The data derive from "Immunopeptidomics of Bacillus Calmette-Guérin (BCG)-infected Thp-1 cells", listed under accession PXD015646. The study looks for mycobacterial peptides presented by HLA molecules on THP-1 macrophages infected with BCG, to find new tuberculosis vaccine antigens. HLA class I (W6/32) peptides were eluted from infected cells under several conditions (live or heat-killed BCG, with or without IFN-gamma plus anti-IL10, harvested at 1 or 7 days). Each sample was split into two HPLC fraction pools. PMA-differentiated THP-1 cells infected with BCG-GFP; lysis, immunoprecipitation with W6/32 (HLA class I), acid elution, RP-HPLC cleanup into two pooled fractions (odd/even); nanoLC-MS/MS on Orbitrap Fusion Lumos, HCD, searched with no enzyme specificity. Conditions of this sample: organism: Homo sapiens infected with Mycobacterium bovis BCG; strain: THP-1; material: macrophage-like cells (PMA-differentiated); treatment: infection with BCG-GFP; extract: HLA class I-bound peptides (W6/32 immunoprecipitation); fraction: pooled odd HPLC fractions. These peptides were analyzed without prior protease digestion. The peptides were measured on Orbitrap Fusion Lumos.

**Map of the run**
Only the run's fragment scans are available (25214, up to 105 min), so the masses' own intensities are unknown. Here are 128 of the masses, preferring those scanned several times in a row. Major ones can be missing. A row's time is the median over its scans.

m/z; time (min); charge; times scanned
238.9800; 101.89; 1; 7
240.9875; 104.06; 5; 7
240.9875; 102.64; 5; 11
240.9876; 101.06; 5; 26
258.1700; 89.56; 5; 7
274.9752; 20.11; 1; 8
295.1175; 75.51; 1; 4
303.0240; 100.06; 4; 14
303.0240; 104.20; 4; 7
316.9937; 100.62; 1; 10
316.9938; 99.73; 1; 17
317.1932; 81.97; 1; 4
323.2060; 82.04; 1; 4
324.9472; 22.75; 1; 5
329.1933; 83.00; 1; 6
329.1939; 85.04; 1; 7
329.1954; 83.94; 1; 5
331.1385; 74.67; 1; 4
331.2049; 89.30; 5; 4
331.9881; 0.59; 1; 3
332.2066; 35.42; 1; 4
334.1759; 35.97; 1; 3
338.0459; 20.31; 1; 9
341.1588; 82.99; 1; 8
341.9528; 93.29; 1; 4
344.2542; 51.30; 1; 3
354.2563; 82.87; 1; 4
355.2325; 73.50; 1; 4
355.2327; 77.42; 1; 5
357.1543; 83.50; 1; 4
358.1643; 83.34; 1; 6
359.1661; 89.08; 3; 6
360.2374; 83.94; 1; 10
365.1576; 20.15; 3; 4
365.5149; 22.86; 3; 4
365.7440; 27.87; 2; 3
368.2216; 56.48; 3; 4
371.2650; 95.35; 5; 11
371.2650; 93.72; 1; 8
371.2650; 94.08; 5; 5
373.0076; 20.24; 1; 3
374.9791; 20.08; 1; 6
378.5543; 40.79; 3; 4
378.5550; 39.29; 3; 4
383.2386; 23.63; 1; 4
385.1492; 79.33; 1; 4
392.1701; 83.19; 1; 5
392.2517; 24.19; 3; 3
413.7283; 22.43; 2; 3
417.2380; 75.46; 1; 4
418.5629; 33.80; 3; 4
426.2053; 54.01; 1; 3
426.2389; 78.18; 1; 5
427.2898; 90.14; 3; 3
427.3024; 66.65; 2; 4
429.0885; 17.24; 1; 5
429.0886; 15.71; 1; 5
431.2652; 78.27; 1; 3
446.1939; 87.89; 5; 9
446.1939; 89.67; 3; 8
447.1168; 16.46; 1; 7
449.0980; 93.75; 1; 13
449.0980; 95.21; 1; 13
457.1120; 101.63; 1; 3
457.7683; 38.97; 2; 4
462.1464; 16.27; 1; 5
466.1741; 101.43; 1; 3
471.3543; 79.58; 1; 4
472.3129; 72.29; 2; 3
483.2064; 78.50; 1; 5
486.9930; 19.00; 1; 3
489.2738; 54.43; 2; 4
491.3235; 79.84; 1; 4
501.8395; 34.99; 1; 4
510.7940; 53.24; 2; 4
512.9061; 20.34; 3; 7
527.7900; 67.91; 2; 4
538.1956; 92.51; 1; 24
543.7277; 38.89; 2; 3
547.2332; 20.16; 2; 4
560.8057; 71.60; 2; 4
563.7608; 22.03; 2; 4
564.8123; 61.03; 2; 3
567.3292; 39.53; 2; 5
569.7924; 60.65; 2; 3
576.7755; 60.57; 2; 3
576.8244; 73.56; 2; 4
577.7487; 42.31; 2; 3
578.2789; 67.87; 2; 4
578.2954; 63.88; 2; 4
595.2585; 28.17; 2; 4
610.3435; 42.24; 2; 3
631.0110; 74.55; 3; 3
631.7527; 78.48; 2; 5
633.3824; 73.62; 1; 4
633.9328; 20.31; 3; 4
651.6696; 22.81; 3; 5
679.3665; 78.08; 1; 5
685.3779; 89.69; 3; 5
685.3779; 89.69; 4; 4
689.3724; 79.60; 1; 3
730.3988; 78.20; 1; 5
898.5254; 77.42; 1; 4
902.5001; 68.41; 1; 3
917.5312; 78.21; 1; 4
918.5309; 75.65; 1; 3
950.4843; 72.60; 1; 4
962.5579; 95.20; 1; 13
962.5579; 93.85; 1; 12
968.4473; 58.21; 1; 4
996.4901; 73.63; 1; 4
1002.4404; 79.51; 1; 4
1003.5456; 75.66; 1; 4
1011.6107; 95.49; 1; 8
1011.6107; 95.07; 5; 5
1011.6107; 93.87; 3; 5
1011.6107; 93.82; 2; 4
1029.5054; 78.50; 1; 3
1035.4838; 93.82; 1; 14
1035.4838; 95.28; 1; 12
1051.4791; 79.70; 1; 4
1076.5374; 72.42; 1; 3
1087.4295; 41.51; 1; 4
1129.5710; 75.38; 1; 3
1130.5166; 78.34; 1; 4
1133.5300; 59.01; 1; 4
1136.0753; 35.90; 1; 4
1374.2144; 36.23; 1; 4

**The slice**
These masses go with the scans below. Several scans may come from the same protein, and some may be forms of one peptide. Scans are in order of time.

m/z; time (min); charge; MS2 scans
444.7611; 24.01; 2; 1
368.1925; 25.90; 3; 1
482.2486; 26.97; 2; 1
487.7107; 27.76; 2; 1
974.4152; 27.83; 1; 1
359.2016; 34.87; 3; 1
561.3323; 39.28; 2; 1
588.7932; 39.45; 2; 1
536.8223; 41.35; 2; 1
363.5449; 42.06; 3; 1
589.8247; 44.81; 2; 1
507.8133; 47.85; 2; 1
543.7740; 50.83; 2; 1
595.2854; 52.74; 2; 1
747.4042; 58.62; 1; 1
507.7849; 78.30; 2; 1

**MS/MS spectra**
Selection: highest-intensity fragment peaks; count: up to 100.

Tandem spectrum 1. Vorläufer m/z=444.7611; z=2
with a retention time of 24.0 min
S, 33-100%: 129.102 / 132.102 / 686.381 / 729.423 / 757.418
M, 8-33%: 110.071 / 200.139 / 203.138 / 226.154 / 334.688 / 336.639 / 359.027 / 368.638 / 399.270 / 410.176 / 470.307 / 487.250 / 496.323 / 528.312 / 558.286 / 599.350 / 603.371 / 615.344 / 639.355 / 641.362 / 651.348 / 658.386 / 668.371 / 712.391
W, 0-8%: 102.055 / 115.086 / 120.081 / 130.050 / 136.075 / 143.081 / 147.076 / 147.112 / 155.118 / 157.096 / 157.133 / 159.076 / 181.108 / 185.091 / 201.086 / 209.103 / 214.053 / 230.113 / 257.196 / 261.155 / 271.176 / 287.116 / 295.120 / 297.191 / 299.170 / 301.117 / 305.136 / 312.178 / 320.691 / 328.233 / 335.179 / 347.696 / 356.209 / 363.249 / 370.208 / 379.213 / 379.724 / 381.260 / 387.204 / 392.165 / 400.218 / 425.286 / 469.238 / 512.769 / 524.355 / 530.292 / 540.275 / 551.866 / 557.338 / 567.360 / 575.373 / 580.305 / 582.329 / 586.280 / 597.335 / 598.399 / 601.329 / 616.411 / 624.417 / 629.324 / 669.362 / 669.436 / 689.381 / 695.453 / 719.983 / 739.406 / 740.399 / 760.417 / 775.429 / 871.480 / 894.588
Suggested sequence: KAKAESAAL
Est. probability: 99%
Close rivals: -
Peak identities: 102.055 imm. E, 132.102 y1, 200.139 b2, 203.138 y2, 230.113 int. SAA, 271.176 int. AKA, 299.170 b6-H2O²⁺, 328.233 b3, 334.688 b7-H2O²⁺, 335.179 b7-NH3²⁺, 370.208 b8-H2O²⁺, 379.213 b8²⁺, 381.260 b4-H2O, 399.270 b4, 400.218 int. AKAE, 528.312 b5, 597.335 b6-H2O, 615.344 b6, 658.386 a7, 668.371 b7-H2O, 686.381 b7, 689.381 y7, 729.423 a8, 739.406 b8-H2O, 757.418 b8, 760.417 y8

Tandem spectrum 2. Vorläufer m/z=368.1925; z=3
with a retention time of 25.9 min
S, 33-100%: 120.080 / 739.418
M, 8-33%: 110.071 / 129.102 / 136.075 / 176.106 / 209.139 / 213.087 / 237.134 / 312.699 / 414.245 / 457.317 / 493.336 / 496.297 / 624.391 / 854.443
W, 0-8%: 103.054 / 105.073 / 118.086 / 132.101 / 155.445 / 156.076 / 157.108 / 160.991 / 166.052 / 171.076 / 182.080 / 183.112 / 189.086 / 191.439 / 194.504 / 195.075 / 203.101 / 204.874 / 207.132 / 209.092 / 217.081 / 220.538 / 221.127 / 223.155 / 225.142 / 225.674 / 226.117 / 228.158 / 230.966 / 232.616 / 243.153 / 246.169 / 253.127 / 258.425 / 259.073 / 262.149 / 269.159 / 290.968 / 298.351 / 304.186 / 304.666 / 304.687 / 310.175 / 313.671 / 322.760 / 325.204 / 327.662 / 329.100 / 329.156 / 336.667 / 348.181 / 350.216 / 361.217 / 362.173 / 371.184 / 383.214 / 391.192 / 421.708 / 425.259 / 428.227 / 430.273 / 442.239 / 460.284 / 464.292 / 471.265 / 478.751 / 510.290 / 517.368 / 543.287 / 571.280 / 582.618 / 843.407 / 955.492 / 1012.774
Suggested sequence: FTDDKARHL
Est. probability: 99%
Close rivals: -
Peak identities: 110.071 imm. H, 120.080 imm. F, 132.101 y1, 189.086 int. TD-CO, 217.081 int. TD, 221.127 a2, 269.159 y2, 304.186 y5-NH3²⁺, 312.699 y5²⁺, 425.259 y3, 471.265 int. DKAR, 496.297 y4, 624.391 y5, 739.418 y6, 854.443 y7, 955.492 y8

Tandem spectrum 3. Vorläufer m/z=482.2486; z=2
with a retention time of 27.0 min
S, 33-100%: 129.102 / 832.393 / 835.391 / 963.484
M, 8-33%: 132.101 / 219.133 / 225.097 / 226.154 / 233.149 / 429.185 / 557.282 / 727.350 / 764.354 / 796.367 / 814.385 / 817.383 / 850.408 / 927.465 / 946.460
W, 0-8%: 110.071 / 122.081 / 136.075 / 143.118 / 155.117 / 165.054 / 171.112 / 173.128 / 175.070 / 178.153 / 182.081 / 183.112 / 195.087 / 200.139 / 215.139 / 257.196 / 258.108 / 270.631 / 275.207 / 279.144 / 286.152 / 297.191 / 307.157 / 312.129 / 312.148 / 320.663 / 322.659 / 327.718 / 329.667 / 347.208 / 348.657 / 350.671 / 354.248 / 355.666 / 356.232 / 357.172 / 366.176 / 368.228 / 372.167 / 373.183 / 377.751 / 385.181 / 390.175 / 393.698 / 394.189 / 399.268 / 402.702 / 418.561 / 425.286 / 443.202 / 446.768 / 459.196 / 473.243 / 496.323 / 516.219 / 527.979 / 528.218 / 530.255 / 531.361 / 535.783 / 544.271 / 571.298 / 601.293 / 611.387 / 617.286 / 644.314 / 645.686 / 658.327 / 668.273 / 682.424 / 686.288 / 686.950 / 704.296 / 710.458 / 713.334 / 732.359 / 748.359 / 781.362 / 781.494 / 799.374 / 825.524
Suggested sequence: KAFSHSSSL
Est. probability: 99%
Close rivals: -
Peak identities: 110.071 imm. H, 132.101 y1, 183.112 b2-NH3, 200.139 b2, 219.133 y2, 286.152 b5²⁺, 312.129 int. SHS, 320.663 b6-H2O²⁺, 329.667 b6²⁺, 347.208 b3, 372.167 int. FSH, 373.183 b7²⁺, 443.202 int. AFSH, 459.196 int. FSHS, 473.243 p-H2O²⁺, 530.255 y5, 571.298 b5, 617.286 y6, 658.327 b6, 727.350 b7-H2O, 764.354 y7, 814.385 b8-H2O, 817.383 y8-H2O, 832.393 b8, 835.391 y8, 963.484 p

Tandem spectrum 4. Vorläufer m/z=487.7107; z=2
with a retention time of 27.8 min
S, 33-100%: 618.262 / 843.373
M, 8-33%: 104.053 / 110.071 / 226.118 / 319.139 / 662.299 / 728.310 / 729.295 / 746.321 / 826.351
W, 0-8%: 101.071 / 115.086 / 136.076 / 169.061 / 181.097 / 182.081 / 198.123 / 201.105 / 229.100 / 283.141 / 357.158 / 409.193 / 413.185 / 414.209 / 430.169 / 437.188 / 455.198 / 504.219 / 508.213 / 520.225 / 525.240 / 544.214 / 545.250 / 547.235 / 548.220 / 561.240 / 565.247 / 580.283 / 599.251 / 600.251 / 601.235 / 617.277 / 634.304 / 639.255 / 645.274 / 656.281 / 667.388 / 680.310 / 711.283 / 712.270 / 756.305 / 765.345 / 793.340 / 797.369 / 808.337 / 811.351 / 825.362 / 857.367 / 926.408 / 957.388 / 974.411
Suggested sequence: MPQGGGQHY
Est. probability: 99%
Close rivals: -
Peak identities: 101.071 imm. Q, 104.053 imm. M, 110.071 imm. H, 136.076 imm. Y, 182.081 y1, 198.123 int. PQ-CO, 201.105 a2, 226.118 int. PQ, 229.100 b2, 283.141 int. PQG, 319.139 y2, 357.158 b3, 430.169 y3-NH3, 504.219 y4, 525.240 int. PQGGGQ, 544.214 y5-NH3, 561.240 y5, 601.235 y6-NH3, 618.262 y6, 639.255 b7-NH3, 656.281 b7, 729.295 y7-NH3, 746.321 y7, 765.345 a8, 793.340 b8, 826.351 y8-NH3, 843.373 y8, 974.411 p

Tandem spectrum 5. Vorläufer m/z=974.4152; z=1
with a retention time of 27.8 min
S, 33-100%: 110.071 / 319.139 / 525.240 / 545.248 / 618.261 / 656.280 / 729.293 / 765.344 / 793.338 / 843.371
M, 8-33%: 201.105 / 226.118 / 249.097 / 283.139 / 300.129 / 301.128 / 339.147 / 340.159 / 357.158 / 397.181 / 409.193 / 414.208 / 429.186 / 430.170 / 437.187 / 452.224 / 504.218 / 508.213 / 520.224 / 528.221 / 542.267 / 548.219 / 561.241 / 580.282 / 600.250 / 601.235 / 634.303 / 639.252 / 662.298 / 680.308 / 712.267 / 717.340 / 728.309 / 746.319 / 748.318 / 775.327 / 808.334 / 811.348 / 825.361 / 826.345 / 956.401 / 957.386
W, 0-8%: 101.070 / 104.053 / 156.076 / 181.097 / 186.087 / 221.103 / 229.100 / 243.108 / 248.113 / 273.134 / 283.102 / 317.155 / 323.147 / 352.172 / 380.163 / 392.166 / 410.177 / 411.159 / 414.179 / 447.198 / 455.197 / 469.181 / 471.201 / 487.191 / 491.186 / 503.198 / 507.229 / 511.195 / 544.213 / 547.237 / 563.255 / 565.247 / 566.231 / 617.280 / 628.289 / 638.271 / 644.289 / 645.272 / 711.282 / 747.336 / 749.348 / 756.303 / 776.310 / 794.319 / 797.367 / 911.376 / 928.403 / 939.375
Same neutral mass as scan 4, in a different charge state and at about the same time. Shared peaks include scan 4's b7, b8, y2, y4, y5, y6, y7 and y8.
Suggested sequence: MPQGGGQHY
Est. probability: 99%
Close rivals: -
Peak identities: 101.070 imm. Q, 104.053 imm. M, 110.071 imm. H, 186.087 int. QG, 201.105 a2, 226.118 int. PQ, 229.100 b2, 243.108 int. QGG, 283.139 int. PQG, 300.129 int. QGGG, 301.128 y2-H2O, 319.139 y2, 323.147 int. GQH, 340.159 int. PQGG, 357.158 b3, 380.163 int. GGQH, 397.181 int. PQGGG, 414.179 b4, 429.186 y3-H2O, 447.198 y3, 471.201 b5, 487.191 y4-NH3, 504.218 y4, 511.195 b6-NH3, 525.240 int. PQGGGQ, 528.221 b6, 544.213 y5-NH3, 561.241 y5, 601.235 y6-NH3, 618.261 y6, 628.289 a7, 638.271 b7-H2O, 639.252 b7-NH3, 656.280 b7, 729.293 y7-NH3, 746.319 y7, 765.344 a8, 775.327 b8-H2O, 776.310 b8-NH3, 793.338 b8, 826.345 y8-NH3, 843.371 y8, 956.401 p-H2O, 957.386 p-NH3

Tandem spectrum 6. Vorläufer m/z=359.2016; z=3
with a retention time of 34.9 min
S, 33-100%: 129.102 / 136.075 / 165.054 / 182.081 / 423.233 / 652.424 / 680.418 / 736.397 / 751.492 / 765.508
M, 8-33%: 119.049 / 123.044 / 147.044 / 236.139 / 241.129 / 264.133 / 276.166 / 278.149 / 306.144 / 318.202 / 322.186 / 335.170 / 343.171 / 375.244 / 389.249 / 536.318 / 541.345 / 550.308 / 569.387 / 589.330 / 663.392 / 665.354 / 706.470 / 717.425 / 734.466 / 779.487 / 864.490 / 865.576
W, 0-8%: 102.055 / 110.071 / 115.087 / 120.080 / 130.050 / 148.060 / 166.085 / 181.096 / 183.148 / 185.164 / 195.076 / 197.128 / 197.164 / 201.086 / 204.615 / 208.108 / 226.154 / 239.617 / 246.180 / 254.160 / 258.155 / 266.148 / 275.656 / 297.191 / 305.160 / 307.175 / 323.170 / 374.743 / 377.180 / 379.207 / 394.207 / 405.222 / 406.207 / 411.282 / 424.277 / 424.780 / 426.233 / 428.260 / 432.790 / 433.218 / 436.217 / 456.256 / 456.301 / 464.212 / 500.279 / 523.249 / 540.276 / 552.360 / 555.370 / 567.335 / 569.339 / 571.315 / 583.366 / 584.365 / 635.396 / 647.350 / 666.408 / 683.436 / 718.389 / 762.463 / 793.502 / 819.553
Suggested sequence: NPKAEITRF
Est. probability: 99%
Close rivals: -
Peak identities: 102.055 imm. E, 120.080 imm. F, 166.085 y1, 195.076 b2-NH3, 297.191 int. PKA, 305.160 y2-NH3, 322.186 y2, 323.170 b3-NH3, 394.207 b4-NH3, 405.222 y3-H2O, 406.207 y3-NH3, 423.233 y3, 426.233 int. PKAE, 500.279 int. EITR, 523.249 b5-NH3, 536.318 y4, 540.276 b5, 647.350 y5-H2O, 665.354 y5, 718.389 y6-H2O, 736.397 y6, 864.490 y7

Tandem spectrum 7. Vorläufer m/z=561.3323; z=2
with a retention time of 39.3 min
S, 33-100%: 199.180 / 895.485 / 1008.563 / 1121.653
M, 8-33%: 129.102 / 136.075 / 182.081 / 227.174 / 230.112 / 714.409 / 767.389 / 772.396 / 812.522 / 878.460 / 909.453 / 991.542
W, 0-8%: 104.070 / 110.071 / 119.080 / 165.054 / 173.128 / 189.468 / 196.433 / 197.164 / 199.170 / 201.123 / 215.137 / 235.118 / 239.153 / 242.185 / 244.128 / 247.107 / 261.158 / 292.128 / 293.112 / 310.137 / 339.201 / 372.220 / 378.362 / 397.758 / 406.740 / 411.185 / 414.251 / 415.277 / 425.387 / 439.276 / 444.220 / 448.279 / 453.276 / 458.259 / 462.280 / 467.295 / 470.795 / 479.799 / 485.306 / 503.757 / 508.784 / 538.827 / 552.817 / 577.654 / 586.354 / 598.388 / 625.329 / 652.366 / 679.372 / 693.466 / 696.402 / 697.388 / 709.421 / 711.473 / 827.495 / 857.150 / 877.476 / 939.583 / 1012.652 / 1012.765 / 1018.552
Suggested sequence: LLKDKITQY
Est. probability: 99%
Close rivals: -
Peak identities: 136.075 imm. Y, 182.081 y1, 199.180 a2, 215.137 int. IT, 227.174 b2, 230.112 int. TQ, 242.185 int. LK, 244.128 int. KD, 292.128 y2-H2O, 293.112 y2-NH3, 310.137 y2, 372.220 int. KDK, 397.758 b7-H2O²⁺, 411.185 y3, 458.259 int. DKIT, 462.280 b8-NH3²⁺, 470.795 b8²⁺, 485.306 int. LKDK, 552.817 p-NH3²⁺, 598.388 b5, 652.366 y5, 693.466 b6-H2O, 711.473 b6, 767.389 y6, 812.522 b7, 877.476 y7-H2O, 878.460 y7-NH3, 895.485 y7, 991.542 y8-NH3, 1008.563 y8, 1121.653 p

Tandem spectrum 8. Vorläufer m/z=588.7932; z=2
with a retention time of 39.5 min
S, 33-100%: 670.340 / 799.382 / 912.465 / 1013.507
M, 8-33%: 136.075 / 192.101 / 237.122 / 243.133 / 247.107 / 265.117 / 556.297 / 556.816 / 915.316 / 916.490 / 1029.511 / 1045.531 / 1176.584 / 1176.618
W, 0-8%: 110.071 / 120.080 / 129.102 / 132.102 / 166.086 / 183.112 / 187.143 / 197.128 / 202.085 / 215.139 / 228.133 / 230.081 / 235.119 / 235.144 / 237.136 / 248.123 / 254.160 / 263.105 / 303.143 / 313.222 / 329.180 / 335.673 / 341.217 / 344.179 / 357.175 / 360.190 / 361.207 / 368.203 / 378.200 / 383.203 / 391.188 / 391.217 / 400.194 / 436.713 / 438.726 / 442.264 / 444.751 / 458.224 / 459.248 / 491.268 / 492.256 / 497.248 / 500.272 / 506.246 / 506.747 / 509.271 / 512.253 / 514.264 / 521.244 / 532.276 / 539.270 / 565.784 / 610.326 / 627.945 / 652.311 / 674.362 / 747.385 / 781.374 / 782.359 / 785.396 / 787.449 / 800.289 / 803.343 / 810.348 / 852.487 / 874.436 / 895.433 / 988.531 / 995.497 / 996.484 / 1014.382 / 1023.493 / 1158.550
Suggested sequence: YTIENPRHF
Est. probability: 99%
Close rivals: -
Peak identities: 110.071 imm. H, 120.080 imm. F, 136.075 imm. Y, 166.086 y1, 187.143 int. TI-CO, 197.128 int. TI-H2O, 215.139 int. TI, 237.122 a2, 243.133 int. IE, 247.107 b2-H2O, 254.160 int. PR, 265.117 b2, 303.143 y2, 335.673 y5²⁺, 344.179 int. TIE, 357.175 int. IEN, 360.190 b3-H2O, 368.203 int. NPR, 378.200 b3, 391.188 y6-H2O²⁺, 391.217 int. PRH, 400.194 y6²⁺, 458.224 int. TIEN, 459.248 y3, 497.248 b8-H2O²⁺, 506.246 b8²⁺, 539.270 y4-NH3, 556.297 y4, 670.340 y5, 781.374 y6-H2O, 782.359 y6-NH3, 799.382 y6, 874.436 b7, 895.433 y7-NH3, 912.465 y7, 995.497 y8-H2O, 996.484 y8-NH3, 1013.507 y8

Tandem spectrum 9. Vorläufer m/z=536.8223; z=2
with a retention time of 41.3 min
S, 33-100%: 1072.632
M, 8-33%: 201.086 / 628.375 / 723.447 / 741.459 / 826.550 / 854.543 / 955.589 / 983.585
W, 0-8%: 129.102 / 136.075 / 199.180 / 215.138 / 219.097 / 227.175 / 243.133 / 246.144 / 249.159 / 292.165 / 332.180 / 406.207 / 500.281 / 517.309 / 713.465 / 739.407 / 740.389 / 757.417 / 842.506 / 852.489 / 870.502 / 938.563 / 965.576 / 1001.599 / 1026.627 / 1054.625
Suggested sequence: ASTRVLLLEA
Est. probability: 35%
Close rivals: RLTEKLLEA (30%); KERTLLIEA (15%); TGRLVTLLEA (5%)
More than one sequence is compatible with the scan.
Peak identities, assuming the first: 201.086 y2-H2O, 219.097 y2, 332.180 y3, 628.375 b6, 713.465 a7, 723.447 b7-H2O, 741.459 b7, 826.550 a8, 854.543 b8, 955.589 a9, 965.576 b9-H2O, 983.585 b9, 1001.599 y9, 1072.632 p

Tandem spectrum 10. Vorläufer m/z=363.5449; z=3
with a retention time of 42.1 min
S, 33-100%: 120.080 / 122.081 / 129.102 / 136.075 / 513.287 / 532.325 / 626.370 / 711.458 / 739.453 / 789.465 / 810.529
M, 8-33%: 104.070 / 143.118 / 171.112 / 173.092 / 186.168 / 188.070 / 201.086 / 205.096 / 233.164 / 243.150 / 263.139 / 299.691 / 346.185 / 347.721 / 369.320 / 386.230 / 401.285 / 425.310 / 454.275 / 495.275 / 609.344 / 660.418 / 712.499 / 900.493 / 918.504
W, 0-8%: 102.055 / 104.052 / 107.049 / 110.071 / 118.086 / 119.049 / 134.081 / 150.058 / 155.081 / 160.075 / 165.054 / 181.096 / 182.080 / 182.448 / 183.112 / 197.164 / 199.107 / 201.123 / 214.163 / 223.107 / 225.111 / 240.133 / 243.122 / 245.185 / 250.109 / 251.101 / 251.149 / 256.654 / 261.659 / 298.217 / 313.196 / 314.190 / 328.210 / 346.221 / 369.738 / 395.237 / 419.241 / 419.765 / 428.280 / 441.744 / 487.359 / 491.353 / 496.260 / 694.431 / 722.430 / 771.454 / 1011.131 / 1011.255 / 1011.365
Suggested sequence: VAEEKMRLL
Est. probability: 90%
Close rivals: -
Peak identities: 102.055 imm. E, 104.052 imm. M, 143.118 a2, 171.112 b2, 245.185 y2, 386.230 y6-H2O²⁺, 395.237 y6²⁺, 401.285 y3, 495.275 y8²⁺, 532.325 y4, 660.418 y5, 771.454 y6-H2O, 789.465 y6, 900.493 y7-H2O, 918.504 y7

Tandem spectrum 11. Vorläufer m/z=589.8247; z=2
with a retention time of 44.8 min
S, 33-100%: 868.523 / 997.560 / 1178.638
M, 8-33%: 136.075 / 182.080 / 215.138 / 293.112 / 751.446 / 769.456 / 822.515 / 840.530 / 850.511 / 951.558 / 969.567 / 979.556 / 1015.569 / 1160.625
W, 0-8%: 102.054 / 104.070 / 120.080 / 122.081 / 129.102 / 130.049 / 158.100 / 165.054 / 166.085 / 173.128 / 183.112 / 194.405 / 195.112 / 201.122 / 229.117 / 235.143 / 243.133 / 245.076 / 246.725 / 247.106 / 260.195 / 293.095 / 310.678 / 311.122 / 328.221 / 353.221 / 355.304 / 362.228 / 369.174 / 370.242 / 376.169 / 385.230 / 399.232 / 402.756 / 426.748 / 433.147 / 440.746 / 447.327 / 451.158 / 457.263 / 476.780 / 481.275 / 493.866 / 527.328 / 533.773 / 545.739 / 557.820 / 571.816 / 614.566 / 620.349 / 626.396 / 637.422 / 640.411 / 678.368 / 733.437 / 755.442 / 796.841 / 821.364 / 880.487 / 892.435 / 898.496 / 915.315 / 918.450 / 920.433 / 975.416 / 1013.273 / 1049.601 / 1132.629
Suggested sequence: ELRKLEVEY
Est. probability: 99%
Close rivals: -
Peak identities: 102.054 a1, 136.075 imm. Y, 182.080 y1, 215.138 a2, 243.133 b2, 293.112 y2-H2O, 311.122 y2, 385.230 b6²⁺, 399.232 b3, 527.328 b4, 640.411 b5, 751.446 b6-H2O, 769.456 b6, 840.530 a7, 850.511 b7-H2O, 868.523 b7, 969.567 a8, 979.556 b8-H2O, 997.560 b8, 1049.601 y8, 1178.638 p

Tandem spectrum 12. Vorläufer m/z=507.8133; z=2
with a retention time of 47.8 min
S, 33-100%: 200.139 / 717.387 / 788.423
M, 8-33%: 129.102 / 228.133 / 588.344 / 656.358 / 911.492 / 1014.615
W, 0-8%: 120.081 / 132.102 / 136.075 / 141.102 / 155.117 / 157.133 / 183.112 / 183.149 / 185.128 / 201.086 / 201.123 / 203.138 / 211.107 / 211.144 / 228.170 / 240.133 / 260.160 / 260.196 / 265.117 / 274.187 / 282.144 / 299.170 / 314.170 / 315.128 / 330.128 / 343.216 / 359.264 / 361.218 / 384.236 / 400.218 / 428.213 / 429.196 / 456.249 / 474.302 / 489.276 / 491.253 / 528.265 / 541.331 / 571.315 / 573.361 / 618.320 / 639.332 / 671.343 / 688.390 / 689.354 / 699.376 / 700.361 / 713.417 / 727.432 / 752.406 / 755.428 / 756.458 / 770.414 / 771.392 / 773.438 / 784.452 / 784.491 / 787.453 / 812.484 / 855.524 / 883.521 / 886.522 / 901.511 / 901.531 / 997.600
Suggested sequence: KVVDVDVKL
Est. probability: 90%
Close rivals: -
Peak identities: 132.102 y1, 211.144 b2-NH3, 228.170 b2, 260.196 y2, 359.264 y3, 541.331 b5, 573.361 y5, 639.332 b6-NH3, 656.358 b6, 688.390 y6, 727.432 a7, 755.428 b7, 787.453 y7, 855.524 a8, 883.521 b8, 886.522 y8, 1014.615 p

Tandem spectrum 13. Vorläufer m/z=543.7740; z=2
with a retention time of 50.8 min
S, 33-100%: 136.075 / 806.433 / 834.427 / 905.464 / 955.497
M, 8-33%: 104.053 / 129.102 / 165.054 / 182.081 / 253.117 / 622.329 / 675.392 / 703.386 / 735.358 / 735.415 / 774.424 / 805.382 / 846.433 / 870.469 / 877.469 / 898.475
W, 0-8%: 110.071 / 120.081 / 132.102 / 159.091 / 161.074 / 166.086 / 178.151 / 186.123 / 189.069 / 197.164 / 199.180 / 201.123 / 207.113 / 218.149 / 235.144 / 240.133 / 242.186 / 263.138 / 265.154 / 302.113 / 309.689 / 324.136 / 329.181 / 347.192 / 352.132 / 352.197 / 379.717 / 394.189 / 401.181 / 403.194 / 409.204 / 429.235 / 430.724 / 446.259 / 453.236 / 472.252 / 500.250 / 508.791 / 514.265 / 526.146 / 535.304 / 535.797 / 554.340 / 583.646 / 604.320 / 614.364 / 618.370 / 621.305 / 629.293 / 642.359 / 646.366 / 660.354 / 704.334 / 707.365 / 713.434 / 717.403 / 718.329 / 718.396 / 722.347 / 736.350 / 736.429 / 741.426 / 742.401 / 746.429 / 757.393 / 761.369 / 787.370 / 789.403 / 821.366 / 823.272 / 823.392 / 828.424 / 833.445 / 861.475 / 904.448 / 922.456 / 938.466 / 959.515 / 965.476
Suggested sequence: MGYIRNVAY
Est. probability: 99%
Close rivals: -
Peak identities: 104.053 imm. M, 136.075 imm. Y, 161.074 a2, 182.081 y1, 189.069 b2, 253.117 y2, 324.136 a3, 352.132 b3, 409.204 b7-NH3²⁺, 453.236 b8²⁺, 622.329 y5, 707.365 a6, 718.329 b6-NH3, 735.358 b6, 735.415 y6, 806.433 a7, 834.427 b7, 877.469 a8, 898.475 y7, 905.464 b8, 938.466 y8-NH3, 955.497 y8

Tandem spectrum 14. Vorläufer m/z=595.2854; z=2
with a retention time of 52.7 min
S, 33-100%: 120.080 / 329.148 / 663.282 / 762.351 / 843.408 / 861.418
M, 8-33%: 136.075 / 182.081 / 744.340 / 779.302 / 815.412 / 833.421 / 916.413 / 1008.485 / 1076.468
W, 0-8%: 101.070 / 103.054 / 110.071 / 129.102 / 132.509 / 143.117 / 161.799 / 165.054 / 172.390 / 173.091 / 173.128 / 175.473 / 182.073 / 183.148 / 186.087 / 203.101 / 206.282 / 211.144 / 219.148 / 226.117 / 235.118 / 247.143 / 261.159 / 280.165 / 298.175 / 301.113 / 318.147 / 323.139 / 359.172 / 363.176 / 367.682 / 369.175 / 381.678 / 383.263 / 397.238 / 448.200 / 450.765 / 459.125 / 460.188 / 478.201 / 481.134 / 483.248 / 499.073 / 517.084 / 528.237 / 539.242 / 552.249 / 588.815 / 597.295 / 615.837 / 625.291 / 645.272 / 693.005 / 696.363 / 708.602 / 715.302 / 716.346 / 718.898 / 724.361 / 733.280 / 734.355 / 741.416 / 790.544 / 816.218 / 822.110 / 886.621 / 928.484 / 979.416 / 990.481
Suggested sequence: HPQDGQVVFY
Est. probability: 99%
Close rivals: -
Peak identities: 101.070 imm. Q, 110.071 imm. H, 120.080 imm. F, 136.075 imm. Y, 182.081 y1, 186.087 int. GQ, 219.148 int. VF-CO, 226.117 int. PQ, 235.118 b2, 247.143 int. VF, 301.113 int. QDG, 323.139 b6-H2O²⁺, 329.148 y2, 363.176 b3, 381.678 b7²⁺, 460.188 b4-H2O, 478.201 b4, 625.291 int. PQDGQV, 645.272 b6-H2O, 663.282 b6, 734.355 a7, 744.340 b7-H2O, 762.351 b7, 833.421 a8, 843.408 b8-H2O, 861.418 b8, 990.481 b9-H2O, 1008.485 b9

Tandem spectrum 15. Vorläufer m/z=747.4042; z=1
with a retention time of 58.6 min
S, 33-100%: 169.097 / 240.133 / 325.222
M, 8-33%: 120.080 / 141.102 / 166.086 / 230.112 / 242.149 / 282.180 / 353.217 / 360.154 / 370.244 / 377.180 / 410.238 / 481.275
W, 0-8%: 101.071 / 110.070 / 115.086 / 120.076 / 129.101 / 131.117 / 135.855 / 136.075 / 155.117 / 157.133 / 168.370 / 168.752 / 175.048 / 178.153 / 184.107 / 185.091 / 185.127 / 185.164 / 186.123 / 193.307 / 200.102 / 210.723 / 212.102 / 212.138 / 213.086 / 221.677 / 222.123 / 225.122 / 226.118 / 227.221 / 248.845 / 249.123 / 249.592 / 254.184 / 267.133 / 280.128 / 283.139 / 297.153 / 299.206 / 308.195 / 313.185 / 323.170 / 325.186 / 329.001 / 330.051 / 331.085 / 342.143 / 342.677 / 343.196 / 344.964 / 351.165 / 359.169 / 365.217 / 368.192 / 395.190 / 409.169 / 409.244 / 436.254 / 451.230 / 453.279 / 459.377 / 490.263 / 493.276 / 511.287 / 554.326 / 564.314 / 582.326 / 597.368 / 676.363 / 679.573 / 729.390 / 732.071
Suggested sequence: APAIQTF
Est. probability: 90%
Close rivals: -
Peak identities: 101.071 imm. Q, 120.080 imm. F, 141.102 a2, 157.133 int. AI-CO, 166.086 y1, 169.097 b2, 185.127 int. AI, 212.102 int. QT-H2O, 212.138 a3, 230.112 int. QT, 240.133 b3, 242.149 int. IQ, 249.123 y2-H2O, 267.133 y2, 282.180 int. PAI, 313.185 int. AIQ, 325.186 int. IQT-H2O, 325.222 a4, 343.196 int. IQT, 353.217 b4, 377.180 y3-H2O, 395.190 y3, 410.238 int. PAIQ, 453.279 a5, 481.275 b5, 490.263 y4-H2O, 511.287 int. PAIQT, 554.326 a6, 564.314 b6-H2O, 582.326 b6, 676.363 y6, 729.390 p-H2O

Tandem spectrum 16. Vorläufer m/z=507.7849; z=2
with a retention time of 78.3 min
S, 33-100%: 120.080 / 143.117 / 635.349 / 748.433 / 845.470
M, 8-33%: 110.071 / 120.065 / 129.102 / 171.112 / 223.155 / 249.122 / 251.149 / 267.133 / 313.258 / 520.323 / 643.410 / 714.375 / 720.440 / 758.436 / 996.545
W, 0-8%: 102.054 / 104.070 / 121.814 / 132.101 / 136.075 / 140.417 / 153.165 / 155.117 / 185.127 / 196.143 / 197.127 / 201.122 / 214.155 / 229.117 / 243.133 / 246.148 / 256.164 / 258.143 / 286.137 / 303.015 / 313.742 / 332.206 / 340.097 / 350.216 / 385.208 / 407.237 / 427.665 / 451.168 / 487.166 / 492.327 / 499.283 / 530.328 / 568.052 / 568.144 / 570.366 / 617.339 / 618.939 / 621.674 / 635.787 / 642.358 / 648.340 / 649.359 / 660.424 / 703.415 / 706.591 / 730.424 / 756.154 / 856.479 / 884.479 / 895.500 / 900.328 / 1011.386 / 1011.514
Suggested sequence: HLVGIDIFT
Est. probability: 99%
Close rivals: -
Peak identities: 102.054 y1-H2O, 110.071 imm. H, 120.065 y1, 120.080 imm. F, 201.122 int. ID-CO, 223.155 a2, 229.117 int. ID, 249.122 y2-H2O, 251.149 b2, 267.133 y2, 286.137 int. GID, 332.206 b3-H2O, 350.216 b3, 385.208 int. VGID, 407.237 b4, 492.327 a5, 520.323 b5, 617.339 b6-H2O, 635.349 b6, 720.440 a7, 730.424 b7-H2O, 748.433 b7, 895.500 b8
Another precursor seems to contribute: GLSDLRLEL [z=2] - 132.101 y1, 171.112 b2, 258.143 b3, 530.328 y4, 642.358 b6, 643.410 y5, 758.436 y6, 845.470 y7, 884.479 b8

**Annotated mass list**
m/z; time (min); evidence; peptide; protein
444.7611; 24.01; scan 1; KAKAESAAL; TACC1
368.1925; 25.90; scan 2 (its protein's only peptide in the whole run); FTDDKARHL; CPT2 (rests on one peptide)
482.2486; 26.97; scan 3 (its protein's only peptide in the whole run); KAFSHSSSL; ZNF135 (or a close relative) (rests on one peptide)
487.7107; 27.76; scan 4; MPQGGGQHY; SS18
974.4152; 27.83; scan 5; MPQGGGQHY; SS18
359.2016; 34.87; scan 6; NPKAEITRF; WBP11
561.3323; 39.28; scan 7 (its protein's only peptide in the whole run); LLKDKITQY; EIF3J (rests on one peptide)
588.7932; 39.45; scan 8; YTIENPRHF; SND1
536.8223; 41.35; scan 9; ASTRVLLLEA (only a guess); -
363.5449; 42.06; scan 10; VAEEKMRLL; KIF3B
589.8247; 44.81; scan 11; ELRKLEVEY; WBP11
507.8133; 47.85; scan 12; KVVDVDVKL; KIF3B
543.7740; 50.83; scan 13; MGYIRNVAY; FOCAD
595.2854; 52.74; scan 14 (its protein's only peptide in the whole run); HPQDGQVVFY; SBNO2 (rests on one peptide)
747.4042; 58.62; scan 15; APAIQTF; -
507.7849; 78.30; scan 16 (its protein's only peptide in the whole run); HLVGIDIFT; EIF5A (or a close relative) (rests on one peptide)

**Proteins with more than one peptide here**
- Scans 6 and 11: 2 peptides of WW domain-binding protein 11 (WBP11, Q9Y2W2, Homo sapiens). These scans cover residues 106-114 and 570-578 of its 641 residues.
- Scans 10 and 12: 2 peptides of Kinesin-like protein KIF3B (KIF3B, O15066, Homo sapiens). These scans cover residues 30-38 and 435-443 of its 747 residues.